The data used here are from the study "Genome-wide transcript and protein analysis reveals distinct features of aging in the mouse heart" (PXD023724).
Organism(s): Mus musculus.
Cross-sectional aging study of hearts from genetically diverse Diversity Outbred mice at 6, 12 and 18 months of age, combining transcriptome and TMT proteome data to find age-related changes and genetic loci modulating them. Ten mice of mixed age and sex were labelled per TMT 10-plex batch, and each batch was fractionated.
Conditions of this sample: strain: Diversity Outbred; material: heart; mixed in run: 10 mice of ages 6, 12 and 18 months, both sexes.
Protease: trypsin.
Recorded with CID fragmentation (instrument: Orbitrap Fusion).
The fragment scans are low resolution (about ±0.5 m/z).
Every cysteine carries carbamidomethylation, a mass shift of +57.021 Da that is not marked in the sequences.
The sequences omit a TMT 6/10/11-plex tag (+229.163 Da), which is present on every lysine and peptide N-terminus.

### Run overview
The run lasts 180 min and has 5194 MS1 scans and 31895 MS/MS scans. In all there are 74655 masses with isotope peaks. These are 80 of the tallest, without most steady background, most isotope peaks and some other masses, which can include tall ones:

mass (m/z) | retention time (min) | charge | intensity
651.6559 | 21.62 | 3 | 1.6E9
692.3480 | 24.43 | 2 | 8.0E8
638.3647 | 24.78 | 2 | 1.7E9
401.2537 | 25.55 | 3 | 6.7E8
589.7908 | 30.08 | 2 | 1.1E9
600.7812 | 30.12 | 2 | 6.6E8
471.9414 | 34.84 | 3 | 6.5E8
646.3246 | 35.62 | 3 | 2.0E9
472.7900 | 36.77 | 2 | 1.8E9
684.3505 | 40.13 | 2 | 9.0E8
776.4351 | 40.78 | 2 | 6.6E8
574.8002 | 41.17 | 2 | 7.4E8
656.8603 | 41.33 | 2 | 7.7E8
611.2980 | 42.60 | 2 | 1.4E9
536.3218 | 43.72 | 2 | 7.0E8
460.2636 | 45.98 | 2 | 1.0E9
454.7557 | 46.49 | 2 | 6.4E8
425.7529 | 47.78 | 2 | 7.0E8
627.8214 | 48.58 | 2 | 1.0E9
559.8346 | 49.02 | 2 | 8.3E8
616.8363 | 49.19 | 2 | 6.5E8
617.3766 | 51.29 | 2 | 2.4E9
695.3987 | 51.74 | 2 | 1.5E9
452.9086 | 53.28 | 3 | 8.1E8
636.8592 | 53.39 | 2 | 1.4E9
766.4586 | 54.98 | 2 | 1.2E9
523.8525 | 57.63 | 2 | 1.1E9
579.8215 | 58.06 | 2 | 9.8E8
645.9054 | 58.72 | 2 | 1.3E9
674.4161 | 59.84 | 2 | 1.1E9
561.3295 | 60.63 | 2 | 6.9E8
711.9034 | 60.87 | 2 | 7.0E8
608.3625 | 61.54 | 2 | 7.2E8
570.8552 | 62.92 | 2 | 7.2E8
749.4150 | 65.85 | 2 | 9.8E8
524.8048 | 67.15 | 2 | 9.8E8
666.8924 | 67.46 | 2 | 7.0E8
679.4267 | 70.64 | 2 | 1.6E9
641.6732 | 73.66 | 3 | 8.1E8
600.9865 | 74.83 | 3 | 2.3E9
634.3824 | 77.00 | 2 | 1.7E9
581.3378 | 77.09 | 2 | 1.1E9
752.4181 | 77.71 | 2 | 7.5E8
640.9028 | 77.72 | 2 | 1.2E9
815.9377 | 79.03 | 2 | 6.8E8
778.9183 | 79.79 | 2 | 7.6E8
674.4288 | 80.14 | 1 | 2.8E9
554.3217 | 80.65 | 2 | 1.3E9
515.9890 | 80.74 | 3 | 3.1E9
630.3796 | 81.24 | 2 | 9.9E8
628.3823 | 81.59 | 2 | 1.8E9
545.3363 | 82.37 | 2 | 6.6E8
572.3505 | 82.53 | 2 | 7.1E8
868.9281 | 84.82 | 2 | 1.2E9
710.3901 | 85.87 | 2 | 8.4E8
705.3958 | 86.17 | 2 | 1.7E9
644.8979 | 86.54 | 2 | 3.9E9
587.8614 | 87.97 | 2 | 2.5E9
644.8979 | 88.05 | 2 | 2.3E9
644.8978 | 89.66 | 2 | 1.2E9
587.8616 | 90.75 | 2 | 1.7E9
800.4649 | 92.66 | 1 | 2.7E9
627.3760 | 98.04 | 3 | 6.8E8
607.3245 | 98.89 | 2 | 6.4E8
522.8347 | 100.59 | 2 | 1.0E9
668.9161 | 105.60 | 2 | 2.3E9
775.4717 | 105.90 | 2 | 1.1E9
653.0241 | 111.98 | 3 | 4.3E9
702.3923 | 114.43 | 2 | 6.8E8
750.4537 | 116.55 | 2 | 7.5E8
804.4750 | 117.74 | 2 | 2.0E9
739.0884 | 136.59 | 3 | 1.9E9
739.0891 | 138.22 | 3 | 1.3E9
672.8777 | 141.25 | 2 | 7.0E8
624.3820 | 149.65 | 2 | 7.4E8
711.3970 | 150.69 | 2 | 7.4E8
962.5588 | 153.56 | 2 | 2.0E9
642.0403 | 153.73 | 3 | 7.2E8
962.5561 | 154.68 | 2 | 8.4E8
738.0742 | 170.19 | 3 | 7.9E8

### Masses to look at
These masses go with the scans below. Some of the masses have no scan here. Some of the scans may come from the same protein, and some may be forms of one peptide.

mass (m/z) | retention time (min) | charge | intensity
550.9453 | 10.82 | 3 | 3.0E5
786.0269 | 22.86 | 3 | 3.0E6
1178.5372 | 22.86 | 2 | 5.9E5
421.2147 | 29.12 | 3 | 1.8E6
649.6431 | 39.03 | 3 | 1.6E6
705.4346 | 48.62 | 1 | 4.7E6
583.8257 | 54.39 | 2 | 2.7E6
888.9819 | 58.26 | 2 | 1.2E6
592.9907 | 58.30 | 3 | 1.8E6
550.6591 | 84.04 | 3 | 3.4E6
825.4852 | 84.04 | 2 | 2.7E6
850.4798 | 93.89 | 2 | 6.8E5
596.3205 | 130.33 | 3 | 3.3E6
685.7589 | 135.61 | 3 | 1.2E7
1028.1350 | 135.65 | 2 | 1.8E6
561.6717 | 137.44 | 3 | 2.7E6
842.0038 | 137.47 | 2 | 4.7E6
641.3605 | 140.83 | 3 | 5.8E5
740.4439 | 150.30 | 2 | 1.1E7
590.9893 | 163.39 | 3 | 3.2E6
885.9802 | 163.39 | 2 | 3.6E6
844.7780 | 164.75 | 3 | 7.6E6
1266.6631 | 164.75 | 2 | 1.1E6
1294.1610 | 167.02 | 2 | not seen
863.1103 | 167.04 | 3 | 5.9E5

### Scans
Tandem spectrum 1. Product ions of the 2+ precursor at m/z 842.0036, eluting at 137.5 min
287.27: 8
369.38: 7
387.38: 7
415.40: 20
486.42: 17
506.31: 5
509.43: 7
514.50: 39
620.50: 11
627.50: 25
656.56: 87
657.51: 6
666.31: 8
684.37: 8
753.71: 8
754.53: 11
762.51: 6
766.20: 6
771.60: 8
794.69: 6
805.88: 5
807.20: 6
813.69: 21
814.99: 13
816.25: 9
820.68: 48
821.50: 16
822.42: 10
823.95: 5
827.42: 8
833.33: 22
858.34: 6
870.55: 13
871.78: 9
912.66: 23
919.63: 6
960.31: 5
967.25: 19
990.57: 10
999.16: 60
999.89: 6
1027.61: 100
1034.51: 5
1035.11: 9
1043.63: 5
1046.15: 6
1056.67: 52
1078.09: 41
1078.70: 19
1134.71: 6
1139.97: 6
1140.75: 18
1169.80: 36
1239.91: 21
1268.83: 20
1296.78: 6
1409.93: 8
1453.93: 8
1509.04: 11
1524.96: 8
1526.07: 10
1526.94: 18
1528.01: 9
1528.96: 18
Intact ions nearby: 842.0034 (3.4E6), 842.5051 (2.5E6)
First choice: GQVLGEVDLVGIVR - 99%
Peaks accounted for:
656.56 y6
771.60 y7 +D
870.55 y8 +V
1056.67 y10 +GE
1169.80 y11 +L
1268.83 y12 +V
287.27 b1 +G
415.40 b2 +Q
514.50 b3 +V
627.50 b4 +L
813.69 b6 +GE
912.66 b7 +V
1027.61 b8 +D
1140.75 b9 +L
1239.91 b10 +V
1296.78 b11 +G
1409.93 b12 +I
1509.04 b13 +V
369.38 y3-H2O
753.71 y7-H2O
754.53 y7-NH3
486.42 a3
833.33 p-H2O^2
657.51 y6 isotope

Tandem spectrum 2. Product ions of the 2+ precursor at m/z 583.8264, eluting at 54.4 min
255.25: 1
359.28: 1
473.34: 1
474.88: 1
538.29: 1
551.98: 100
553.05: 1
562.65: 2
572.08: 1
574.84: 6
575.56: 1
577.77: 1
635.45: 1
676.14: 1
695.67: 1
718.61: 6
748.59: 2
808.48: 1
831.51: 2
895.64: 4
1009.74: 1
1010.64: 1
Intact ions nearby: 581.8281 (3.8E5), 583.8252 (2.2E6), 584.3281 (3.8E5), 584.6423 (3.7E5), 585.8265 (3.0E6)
First choice: ELYIM[Oxidation]PR - 90%
Peaks accounted for:
895.64 b5
574.84 p-H2O^2

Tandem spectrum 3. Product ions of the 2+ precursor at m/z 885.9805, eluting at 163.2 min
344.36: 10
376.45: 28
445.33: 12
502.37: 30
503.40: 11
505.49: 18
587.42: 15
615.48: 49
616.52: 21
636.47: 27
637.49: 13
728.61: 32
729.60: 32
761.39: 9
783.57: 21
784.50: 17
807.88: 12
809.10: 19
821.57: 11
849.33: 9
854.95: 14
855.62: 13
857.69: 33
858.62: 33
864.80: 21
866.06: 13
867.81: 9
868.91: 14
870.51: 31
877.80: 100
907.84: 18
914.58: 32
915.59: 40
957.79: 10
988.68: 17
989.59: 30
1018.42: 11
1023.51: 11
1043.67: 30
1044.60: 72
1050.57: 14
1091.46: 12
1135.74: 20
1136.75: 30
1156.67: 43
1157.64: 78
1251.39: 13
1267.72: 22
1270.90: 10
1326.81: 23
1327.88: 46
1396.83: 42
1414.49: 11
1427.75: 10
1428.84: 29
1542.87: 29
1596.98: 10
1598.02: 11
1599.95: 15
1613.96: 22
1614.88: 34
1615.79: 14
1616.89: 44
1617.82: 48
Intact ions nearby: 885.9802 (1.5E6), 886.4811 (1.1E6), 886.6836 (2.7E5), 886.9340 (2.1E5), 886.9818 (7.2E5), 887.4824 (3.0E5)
First choice: NTGIIEMFMEK - 99%
Peaks accounted for:
376.45 y1 +K
505.49 y2 +E
636.47 y3 +M
783.57 y4 +F
914.58 y5 +M
1043.67 y6 +E
1156.67 y7 +I
1326.81 y9 +GI
1427.75 y10 +T
344.36 b1 +N
445.33 b2 +T
502.37 b3 +G
615.48 b4 +I
728.61 b5 +I
857.69 b6 +E
988.68 b7 +M
1135.74 b8 +F
587.42 a4
503.40 b3 isotope
616.52 b4 isotope
637.49 y3 isotope

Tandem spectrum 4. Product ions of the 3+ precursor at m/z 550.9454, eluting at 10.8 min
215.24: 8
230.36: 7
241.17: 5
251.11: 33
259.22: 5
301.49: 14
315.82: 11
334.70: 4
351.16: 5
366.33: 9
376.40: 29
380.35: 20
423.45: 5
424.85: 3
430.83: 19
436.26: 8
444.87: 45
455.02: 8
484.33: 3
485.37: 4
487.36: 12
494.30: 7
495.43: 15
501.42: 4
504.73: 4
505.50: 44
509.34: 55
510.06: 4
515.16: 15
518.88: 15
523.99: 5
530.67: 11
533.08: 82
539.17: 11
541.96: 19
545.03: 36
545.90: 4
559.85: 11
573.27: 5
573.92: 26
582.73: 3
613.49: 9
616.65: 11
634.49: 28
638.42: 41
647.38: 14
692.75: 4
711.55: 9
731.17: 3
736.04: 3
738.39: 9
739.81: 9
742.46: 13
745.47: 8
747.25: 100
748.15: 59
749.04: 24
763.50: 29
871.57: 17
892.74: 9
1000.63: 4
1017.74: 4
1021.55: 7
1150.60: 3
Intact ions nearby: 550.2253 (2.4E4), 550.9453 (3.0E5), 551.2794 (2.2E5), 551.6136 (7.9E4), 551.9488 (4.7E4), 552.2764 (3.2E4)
First choice: RDEEEEEEK - 99%
Peaks accounted for:
376.40 y1 +K
505.50 y2 +E
634.49 y3 +E
763.50 y4 +E
892.74 y5 +E
1021.55 y6 +E
1150.60 y7 +E
501.42 b2 +RD
251.11 b2^2
315.82 b3^2 +E
380.35 b4^2 +E
444.87 b5^2 +E
1017.74 b6 +E
509.34 b6^2
573.92 b7^2 +E
638.42 b8^2 +E
487.36 y2-H2O
745.47 y4-H2O
484.33 b2-NH3
613.49 b3-NH3
1000.63 b6-NH3
545.03 p-H2O^3

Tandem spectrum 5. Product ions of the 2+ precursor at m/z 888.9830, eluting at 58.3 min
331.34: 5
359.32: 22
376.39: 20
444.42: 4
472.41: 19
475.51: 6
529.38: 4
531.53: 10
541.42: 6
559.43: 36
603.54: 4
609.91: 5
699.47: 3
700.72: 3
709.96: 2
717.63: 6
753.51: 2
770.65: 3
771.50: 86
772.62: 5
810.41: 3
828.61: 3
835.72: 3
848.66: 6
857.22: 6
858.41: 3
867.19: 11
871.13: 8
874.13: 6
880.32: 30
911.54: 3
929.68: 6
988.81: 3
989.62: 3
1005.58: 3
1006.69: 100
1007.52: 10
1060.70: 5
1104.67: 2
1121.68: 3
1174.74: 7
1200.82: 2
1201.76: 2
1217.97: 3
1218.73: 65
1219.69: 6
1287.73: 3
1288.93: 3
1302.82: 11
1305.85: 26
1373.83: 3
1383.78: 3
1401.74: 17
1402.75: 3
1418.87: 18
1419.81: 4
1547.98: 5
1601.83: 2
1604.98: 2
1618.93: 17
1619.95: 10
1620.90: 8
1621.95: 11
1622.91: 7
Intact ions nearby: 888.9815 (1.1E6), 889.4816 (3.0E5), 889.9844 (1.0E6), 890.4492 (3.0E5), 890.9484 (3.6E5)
First choice: ELSPDGTMNQVK - 99%
Peaks accounted for:
376.39 y1 +K
603.54 y3 +QV
717.63 y4 +N
848.66 y5 +M
1006.69 y7 +GT
1121.68 y8 +D
1218.73 y9 +P
609.91 y9^2
1305.85 y10 +S
1418.87 y11 +L
709.96 y11^2
359.32 b1 +E
472.41 b2 +L
559.43 b3 +S
771.50 b5 +PD
828.61 b6 +G
929.68 b7 +T
1060.70 b8 +M
1174.74 b9 +N
1302.82 b10 +Q
1401.74 b11 +V
699.47 y4-H2O
989.62 y7-NH3
1104.67 y8-NH3
1200.82 y9-H2O
1287.73 y10-H2O
541.42 b3-H2O
753.51 b5-H2O
911.54 b7-H2O
1383.78 b11-H2O
331.34 a1
444.42 a2
531.53 a3
1373.83 a11
880.32 p-H2O^2
772.62 b5 isotope
1007.52 y7 isotope
1219.69 y9 isotope
1288.93 y10-H2O isotope
1402.75 b11 isotope
1419.81 y11 isotope

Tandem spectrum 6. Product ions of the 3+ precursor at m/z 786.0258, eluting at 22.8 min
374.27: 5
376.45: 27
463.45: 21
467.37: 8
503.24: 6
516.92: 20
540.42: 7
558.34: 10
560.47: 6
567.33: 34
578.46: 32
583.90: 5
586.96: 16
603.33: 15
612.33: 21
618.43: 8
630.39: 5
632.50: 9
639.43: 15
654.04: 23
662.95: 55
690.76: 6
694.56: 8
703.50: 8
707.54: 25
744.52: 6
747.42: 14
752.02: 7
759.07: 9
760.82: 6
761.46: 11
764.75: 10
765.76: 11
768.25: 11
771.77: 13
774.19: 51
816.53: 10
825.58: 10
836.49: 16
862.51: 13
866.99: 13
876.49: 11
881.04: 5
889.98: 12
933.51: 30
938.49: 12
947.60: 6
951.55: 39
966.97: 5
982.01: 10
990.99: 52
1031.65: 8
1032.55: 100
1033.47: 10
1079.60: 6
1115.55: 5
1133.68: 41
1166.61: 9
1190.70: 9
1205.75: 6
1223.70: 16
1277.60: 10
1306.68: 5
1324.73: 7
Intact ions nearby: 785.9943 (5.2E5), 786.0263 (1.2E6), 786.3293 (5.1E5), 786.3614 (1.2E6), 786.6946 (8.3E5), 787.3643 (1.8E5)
First choice: SDAEEDGVTGSQDEEDSK - 99%
Peaks accounted for:
376.45 y1 +K
463.45 y2 +S
578.46 y3 +D
707.54 y4 +E
836.49 y5 +E
951.55 y6 +D
1079.60 y7 +Q
540.42 y7^2
1166.61 y8 +S
583.90 y8^2
1223.70 y9 +G
612.33 y9^2
1324.73 y10 +T
662.95 y10^2
503.24 b3 +SDA
632.50 b4 +E
761.46 b5 +E
876.49 b6 +D
933.51 b7 +G
1032.55 b8 +V
516.92 b8^2
1133.68 b9 +T
567.33 b9^2
1190.70 b10 +G
1277.60 b11 +S
639.43 b11^2
825.58 b14^2 +QDE
889.98 b15^2 +E
947.60 b16^2 +D
990.99 b17^2 +S
560.47 y3-H2O
1205.75 y9-H2O
1306.68 y10-H2O
654.04 y10-H2O^2
1115.55 b9-H2O
558.34 b9-H2O^2
586.96 b10-H2O^2
630.39 b11-H2O^2
694.56 b12-H2O^2
752.02 b13-H2O^2
816.53 b14-H2O^2
881.04 b15-H2O^2
938.49 b16-H2O^2
982.01 b17-H2O^2
1033.47 b8 isotope

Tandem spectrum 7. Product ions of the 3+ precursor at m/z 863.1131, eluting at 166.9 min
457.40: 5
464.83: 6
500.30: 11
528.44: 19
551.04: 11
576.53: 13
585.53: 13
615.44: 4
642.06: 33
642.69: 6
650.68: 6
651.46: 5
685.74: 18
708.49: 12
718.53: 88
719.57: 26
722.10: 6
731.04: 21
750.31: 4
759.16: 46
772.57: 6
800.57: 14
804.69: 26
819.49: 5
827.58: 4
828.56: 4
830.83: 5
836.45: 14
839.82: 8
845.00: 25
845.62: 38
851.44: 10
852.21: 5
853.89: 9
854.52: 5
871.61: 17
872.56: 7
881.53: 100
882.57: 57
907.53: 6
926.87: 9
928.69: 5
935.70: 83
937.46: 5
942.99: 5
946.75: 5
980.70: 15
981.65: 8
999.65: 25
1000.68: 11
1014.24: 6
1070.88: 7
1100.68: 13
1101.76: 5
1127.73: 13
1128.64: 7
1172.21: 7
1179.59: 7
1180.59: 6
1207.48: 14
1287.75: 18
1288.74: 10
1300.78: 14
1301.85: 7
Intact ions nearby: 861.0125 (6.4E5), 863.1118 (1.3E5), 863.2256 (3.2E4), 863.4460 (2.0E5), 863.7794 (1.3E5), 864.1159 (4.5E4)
First choice: NLASGGAAGATSLCFVYPLDFAR - 99%
Peaks accounted for:
718.53 y6
881.53 y7 +Y
980.70 y8 +V
1127.73 y9 +F
1287.75 y10 +C
457.40 b2 +NL
528.44 b3 +A
615.44 b4 +S
800.57 b7 +GGA
871.61 b8 +A
928.69 b9 +G
999.65 b10 +A
1100.68 b11 +T
551.04 b11^2
1300.78 b13 +SL
731.04 b14^2 +C
804.69 b15^2 +F
935.70 b17^2 +VY
1207.48 b22^2
585.53 b12-H2O^2
642.06 b13-H2O^2
722.10 b14-H2O^2
845.00 b16-H2O^2
926.87 b17-H2O^2
772.57 a7
719.57 y6 isotope
872.56 b8 isotope
882.57 y7 isotope
1000.68 b10 isotope
1101.76 b11 isotope
1128.64 y9 isotope
1288.74 y10 isotope
1301.85 b13 isotope

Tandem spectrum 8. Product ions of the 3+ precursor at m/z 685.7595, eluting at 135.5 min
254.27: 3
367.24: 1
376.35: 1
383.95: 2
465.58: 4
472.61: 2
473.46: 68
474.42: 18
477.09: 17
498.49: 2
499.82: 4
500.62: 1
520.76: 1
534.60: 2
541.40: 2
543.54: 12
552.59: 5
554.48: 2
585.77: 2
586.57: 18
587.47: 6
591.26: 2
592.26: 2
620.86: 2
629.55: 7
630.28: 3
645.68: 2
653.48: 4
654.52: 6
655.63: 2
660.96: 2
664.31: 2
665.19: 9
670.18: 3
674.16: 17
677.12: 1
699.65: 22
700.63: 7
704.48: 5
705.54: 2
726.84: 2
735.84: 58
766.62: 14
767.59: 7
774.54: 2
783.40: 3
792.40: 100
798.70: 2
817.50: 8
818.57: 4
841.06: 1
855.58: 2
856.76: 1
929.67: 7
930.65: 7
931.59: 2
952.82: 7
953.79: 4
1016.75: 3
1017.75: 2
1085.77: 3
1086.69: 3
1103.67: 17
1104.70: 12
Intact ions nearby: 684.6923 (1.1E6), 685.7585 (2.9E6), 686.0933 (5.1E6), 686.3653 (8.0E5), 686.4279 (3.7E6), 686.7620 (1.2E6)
First choice: QPVVIYSSPGVILPK - 99%
Peaks accounted for:
473.46 y2 +PK
586.57 y3 +L
699.65 y4 +I
952.82 y7 +PGV
477.09 y7^2
554.48 b3 +QPV
653.48 b4 +V
766.62 b5 +I
929.67 b6 +Y
1016.75 b7 +S
1103.67 b8 +S
552.59 b8^2
629.55 b10^2 +PG
735.84 b12^2 +VI
792.40 b13^2 +L
1085.77 b8-H2O
1086.69 b8-NH3
543.54 b8-H2O^2
670.18 b11-H2O^2
474.42 y2 isotope
587.47 y3 isotope
700.63 y4 isotope
767.59 b5 isotope
953.79 y7 isotope
1017.75 b7 isotope
1104.70 b8 isotope

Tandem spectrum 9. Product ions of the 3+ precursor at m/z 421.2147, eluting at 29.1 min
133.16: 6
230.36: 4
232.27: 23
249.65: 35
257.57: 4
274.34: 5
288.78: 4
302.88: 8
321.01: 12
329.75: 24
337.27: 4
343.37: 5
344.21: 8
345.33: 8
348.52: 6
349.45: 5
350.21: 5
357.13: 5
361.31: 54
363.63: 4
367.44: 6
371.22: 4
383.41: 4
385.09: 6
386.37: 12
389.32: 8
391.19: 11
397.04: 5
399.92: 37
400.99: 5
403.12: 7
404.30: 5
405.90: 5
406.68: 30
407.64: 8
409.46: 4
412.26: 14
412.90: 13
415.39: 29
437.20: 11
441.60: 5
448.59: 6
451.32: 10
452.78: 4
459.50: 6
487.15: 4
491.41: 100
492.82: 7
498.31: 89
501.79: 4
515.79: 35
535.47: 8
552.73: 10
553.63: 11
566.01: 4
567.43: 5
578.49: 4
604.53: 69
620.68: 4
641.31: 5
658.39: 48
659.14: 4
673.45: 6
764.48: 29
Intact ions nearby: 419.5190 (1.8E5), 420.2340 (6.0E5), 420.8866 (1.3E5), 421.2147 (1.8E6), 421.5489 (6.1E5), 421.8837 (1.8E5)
First choice: NFLCHEGR - 99%
Peaks accounted for:
232.27 y2 +GR
361.31 y3 +E
498.31 y4 +H
249.65 y4^2
658.39 y5 +C
329.75 y5^2
386.37 y6^2 +L
491.41 b2 +NF
604.53 b3 +L
302.88 b3^2
764.48 b4 +C
515.79 b6^2 +HE
344.21 b1 or y3-NH3
415.39 p-H2O^3

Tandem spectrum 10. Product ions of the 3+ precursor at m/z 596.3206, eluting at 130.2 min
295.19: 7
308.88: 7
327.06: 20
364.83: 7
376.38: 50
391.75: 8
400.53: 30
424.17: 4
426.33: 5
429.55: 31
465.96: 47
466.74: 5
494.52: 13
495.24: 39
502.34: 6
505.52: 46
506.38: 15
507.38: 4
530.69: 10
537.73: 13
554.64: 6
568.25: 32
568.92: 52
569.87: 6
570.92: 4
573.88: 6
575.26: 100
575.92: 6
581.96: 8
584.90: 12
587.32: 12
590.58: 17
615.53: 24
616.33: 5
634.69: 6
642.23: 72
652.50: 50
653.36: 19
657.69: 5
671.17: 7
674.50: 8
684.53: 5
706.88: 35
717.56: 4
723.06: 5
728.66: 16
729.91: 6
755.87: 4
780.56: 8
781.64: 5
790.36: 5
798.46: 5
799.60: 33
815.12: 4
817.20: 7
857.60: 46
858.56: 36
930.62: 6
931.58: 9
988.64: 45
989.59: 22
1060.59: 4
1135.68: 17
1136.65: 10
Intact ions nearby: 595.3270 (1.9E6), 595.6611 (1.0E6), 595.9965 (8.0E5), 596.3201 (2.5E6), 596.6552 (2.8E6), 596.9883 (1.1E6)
Against scan 3, this peptide measures about 15.99 Da heavier. Recurring here: that scan's b3, b4, b5, b6, b7, b8, y1 and y2. Shifted by that mass: scan 3's y3 to 652.50, y4 to 799.60, y5 to 930.62.
First choice: NTGIIEMFM[Oxidation]EK - 99%
Peaks accounted for:
376.38 y1 +K
505.52 y2 +E
652.50 y3 +M[Oxidation]
327.06 y3^2
799.60 y4 +F
400.53 y4^2
930.62 y5 +M
465.96 y5^2
530.69 y6^2 +E
502.34 b3 +NTG
615.53 b4 +I
728.66 b5 +I
364.83 b5^2
857.60 b6 +E
429.55 b6^2
988.64 b7 +M
495.24 b7^2
1135.68 b8 +F
568.25 b8^2
642.23 b9^2 +M[Oxidation]
590.58 p-H2O^3
506.38 y2 isotope
616.33 b4 isotope
653.36 y3 isotope
989.59 b7 isotope
1136.65 b8 isotope

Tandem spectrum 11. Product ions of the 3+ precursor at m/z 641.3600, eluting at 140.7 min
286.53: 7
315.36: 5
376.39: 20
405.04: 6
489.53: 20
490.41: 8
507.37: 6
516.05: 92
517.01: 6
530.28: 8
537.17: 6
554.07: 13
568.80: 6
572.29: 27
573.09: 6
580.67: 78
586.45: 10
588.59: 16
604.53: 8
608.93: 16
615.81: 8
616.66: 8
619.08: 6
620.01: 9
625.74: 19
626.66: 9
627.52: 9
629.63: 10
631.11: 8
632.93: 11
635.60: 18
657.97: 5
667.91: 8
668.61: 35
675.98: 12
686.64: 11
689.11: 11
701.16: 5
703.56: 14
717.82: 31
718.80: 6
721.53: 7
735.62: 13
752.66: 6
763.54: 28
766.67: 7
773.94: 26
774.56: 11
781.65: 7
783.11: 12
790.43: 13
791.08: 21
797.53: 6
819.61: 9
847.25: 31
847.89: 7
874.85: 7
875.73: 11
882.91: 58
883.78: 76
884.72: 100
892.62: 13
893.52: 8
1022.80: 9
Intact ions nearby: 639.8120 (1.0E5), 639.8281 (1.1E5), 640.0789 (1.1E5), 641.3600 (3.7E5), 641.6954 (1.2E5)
First choice: none found

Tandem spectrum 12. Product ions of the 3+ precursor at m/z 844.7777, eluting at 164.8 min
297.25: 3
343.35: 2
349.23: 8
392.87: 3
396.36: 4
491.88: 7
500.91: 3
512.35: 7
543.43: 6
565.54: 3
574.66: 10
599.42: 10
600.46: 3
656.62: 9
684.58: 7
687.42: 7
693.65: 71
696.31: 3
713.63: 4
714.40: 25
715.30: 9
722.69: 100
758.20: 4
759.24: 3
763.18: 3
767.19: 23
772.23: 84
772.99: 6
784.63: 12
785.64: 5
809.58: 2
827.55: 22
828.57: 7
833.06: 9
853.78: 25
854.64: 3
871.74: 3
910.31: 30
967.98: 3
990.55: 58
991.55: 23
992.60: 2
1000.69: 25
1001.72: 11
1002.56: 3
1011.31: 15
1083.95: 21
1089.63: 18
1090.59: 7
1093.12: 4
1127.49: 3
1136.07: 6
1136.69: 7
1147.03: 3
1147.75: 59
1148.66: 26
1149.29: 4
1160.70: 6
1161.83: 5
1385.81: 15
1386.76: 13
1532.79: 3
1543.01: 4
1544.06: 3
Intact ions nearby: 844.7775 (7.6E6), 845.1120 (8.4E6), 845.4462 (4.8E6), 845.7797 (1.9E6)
First choice: ISLLQSEFPQAVYIDSYSSR - 99%
Peaks accounted for:
349.23 y3 +SSR
512.35 y4 +Y
599.42 y5 +S
714.40 y6 +D
827.55 y7 +I
990.55 y8 +Y
1089.63 y9 +V
1160.70 y10 +A
1385.81 y12 +PQ
693.65 y12^2
1532.79 y13 +F
767.19 y13^2
343.35 b1 +I
543.43 b3 +SL
656.62 b4 +L
784.63 b5 +Q
871.74 b6 +S
1000.69 b7 +E
1147.75 b8 +F
574.66 b8^2
722.69 b11^2 +PQA
1543.01 b12 +V
772.23 b12^2
853.78 b13^2 +Y
910.31 b14^2 +I
1011.31 b16^2 +DS
696.31 y6-H2O
809.58 y7-H2O
684.58 y12-H2O^2
713.63 b11-H2O^2
763.18 b12-H2O^2
1083.95 b17-H2O^2
600.46 y5 isotope
715.30 y6 isotope
785.64 b5 isotope
828.57 y7 isotope
991.55 y8 isotope
1001.72 b7 isotope
1090.59 y9 isotope
1148.66 b8 isotope
1161.83 y10 isotope
1386.76 y12 isotope
1544.06 b12 isotope

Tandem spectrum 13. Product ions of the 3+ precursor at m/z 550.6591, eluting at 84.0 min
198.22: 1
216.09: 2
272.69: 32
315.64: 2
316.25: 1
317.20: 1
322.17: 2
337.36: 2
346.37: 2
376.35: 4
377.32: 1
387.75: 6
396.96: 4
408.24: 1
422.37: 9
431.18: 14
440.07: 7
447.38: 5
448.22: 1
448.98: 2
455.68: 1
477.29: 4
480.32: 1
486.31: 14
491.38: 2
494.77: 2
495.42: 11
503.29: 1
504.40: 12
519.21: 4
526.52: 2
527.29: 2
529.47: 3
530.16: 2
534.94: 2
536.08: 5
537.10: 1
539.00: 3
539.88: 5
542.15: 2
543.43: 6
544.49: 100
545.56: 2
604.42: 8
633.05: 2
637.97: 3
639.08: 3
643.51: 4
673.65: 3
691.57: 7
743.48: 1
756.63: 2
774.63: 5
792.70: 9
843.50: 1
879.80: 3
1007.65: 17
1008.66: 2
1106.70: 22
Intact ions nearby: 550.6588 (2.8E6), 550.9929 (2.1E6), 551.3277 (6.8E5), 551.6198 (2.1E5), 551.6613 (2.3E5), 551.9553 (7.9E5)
First choice: FNLSTSQVPAK - 99%
Peaks accounted for:
376.35 y1 +K
447.38 y2 +A
544.49 y3 +P
272.69 y3^2
643.51 y4 +V
491.38 b2 +FN
604.42 b3 +L
691.57 b4 +S
792.70 b5 +T
396.96 b5^2
1007.65 b7 +SQ
504.40 b7^2
1106.70 b8 +V
526.52 y3-H2O
431.18 b6-H2O^2
495.42 b7-H2O^2
448.22 y2 isotope
545.56 y3 isotope
1008.66 b7 isotope

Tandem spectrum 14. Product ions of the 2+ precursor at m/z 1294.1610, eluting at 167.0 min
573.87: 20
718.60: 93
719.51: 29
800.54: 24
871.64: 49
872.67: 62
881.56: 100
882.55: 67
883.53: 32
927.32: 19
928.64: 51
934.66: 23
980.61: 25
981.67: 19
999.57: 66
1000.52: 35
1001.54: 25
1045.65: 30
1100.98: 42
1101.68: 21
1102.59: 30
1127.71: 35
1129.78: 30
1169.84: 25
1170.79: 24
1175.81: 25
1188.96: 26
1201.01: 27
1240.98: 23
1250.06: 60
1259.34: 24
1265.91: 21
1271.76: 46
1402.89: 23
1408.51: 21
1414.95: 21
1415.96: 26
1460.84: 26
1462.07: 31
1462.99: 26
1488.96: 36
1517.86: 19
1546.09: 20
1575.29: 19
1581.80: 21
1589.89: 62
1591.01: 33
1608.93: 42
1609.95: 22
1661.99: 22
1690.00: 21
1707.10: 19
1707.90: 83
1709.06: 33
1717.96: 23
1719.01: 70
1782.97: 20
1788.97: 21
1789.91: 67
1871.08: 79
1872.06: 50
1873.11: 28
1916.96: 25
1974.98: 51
Same neutral mass as scan 7, in a different charge state and at about the same time. The peaks in common include scan 7's b7, b8, b9, b10, y6, y7, y8 and y9.
First choice: NLASGGAAGATSLCFVYPLDFAR - 90%
Peaks accounted for:
718.60 y6
881.56 y7 +Y
980.61 y8 +V
1127.71 y9 +F
800.54 b7
871.64 b8 +A
928.64 b9 +G
999.57 b10 +A
1460.84 b14
1707.10 b16 +FV
1589.89 b15-H2O
1690.00 b16-NH3
719.51 y6 isotope
882.55 y7 isotope
1000.52 b10 isotope
1591.01 b15-H2O isotope

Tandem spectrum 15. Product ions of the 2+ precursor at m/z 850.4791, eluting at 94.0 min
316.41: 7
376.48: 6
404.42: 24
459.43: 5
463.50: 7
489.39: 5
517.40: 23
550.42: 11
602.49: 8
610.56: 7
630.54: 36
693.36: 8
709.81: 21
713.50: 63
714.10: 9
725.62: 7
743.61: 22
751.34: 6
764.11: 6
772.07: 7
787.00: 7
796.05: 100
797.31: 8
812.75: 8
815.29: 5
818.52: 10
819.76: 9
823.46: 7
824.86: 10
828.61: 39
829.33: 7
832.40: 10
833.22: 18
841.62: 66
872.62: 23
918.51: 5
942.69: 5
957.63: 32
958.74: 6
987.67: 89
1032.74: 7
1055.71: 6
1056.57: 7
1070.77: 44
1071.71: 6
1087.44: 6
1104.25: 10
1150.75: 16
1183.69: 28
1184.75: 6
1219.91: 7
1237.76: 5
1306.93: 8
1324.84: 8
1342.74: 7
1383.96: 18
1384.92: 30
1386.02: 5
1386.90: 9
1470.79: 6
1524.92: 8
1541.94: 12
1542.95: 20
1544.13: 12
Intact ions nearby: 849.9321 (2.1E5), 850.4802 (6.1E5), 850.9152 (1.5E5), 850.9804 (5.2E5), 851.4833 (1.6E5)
First choice: SSLLLEDYSSK - 99%
Peaks accounted for:
463.50 y2 +SK
550.42 y3 +S
713.50 y4 +Y
828.61 y5 +D
957.63 y6 +E
1070.77 y7 +L
1183.69 y8 +L
1383.96 y10 +SL
404.42 b2 +SS
517.40 b3 +L
630.54 b4 +L
743.61 b5 +L
872.62 b6 +E
987.67 b7 +D
1150.75 b8 +Y
1237.76 b9 +S
1324.84 b10 +S
725.62 b5-H2O
1219.91 b9-H2O
1306.93 b10-H2O
489.39 a3
602.49 a4
841.62 p-H2O^2
958.74 y6 isotope
1071.71 y7 isotope
1184.75 y8 isotope

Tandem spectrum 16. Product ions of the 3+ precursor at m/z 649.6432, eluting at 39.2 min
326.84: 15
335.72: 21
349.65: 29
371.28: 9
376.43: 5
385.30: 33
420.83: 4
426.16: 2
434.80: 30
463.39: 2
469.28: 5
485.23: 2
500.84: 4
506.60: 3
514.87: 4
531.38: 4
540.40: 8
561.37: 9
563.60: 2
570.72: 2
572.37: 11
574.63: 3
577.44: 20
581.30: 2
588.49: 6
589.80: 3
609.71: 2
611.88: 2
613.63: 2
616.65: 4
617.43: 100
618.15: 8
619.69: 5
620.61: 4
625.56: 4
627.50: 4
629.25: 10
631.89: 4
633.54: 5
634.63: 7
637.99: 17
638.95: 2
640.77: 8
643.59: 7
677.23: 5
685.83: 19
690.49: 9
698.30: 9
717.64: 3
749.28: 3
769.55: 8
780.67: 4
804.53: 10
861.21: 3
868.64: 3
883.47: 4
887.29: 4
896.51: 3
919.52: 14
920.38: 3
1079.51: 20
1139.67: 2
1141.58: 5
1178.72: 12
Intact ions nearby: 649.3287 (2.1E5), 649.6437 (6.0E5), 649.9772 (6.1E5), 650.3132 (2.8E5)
First choice: CGNHAVCN[Deamidated]NLPGTFR - 95%
Peaks accounted for:
577.44 y5
690.49 y6 +L
804.53 y7 +N
919.52 y8 +N[Deamidated]
1079.51 y9 +C
540.40 y9^2
1178.72 y10 +V
589.80 y10^2
625.56 y11^2 +A
561.37 b3 +CGN
698.30 b4 +H
349.65 b4^2
769.55 b5 +A
385.30 b5^2
868.64 b6 +V
434.80 b6^2
514.87 b7^2 +C
572.37 b8^2 +N[Deamidated]
629.25 b9^2 +N
685.83 b10^2 +L
920.38 y8 isotope

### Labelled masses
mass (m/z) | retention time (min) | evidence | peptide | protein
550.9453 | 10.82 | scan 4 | RDEEEEEEK | Canx
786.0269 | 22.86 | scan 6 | SDAEEDGVTGSQDEEDSK | Canx
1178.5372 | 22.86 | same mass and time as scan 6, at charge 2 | SDAEEDGVTGSQDEEDSK | Canx
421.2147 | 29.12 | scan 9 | NFLCHEGR | Ndufaf3
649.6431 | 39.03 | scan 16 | CGNHAVCN[Deamidated]NLPGTFR | Nid1
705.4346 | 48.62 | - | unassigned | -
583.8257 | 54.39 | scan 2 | ELYIM[Oxidation]PR | Surf1
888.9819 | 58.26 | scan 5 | ELSPDGTMNQVK | Apod
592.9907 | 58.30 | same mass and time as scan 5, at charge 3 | ELSPDGTMNQVK | Apod
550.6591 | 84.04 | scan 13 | FNLSTSQVPAK | Crat
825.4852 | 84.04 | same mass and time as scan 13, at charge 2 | FNLSTSQVPAK | Crat
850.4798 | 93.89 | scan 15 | SSLLLEDYSSK | Myom1
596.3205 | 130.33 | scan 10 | NTGIIEMFM[Oxidation]EK | Myom1
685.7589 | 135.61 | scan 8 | QPVVIYSSPGVILPK | Crat
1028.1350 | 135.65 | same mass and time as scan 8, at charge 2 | QPVVIYSSPGVILPK | Crat
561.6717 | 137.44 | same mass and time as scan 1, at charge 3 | GQVLGEVDLVGIVR | Surf1
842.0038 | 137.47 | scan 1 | GQVLGEVDLVGIVR | Surf1
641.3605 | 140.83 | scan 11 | unassigned | -
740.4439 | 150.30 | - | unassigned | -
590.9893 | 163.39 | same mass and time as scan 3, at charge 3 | NTGIIEMFMEK | Myom1
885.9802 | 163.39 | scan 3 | NTGIIEMFMEK | Myom1
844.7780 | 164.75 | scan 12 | ISLLQSEFPQAVYIDSYSSR | Ndufaf3
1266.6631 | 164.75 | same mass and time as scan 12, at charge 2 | ISLLQSEFPQAVYIDSYSSR | Ndufaf3
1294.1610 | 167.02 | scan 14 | NLASGGAAGATSLCFVYPLDFAR | Slc25a4 (or a close relative)
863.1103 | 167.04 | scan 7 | NLASGGAAGATSLCFVYPLDFAR | Slc25a4 (or a close relative)

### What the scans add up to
- Scans 1 and 2: 2 peptides of Surfeit locus protein 1 (Surf1, P09925). These scans cover residues 138-144 and 201-214 of its 306 residues.
- Scans 3, 10 and 15: 2 peptides of Myomesin-1 (Myom1, Q62234). These scans cover residues 112-122 and 1279-1289 of its 1667 residues.
- Scans 4 and 6: 2 peptides of Calnexin (Canx, P35564). These scans cover residues 538-546 and 553-570 of its 591 residues.
- Scans 8 and 13: 2 peptides of Carnitine O-acetyltransferase (Crat, P47934). These scans cover residues 112-126 and 549-559 of its 626 residues.
- Scans 9 and 12: 2 peptides of NADH dehydrogenase [ubiquinone] 1 alpha subcomplex assembly factor 3 (Ndufaf3, Q9JKL4). These scans cover residues 48-67 and 155-162 of its 185 residues.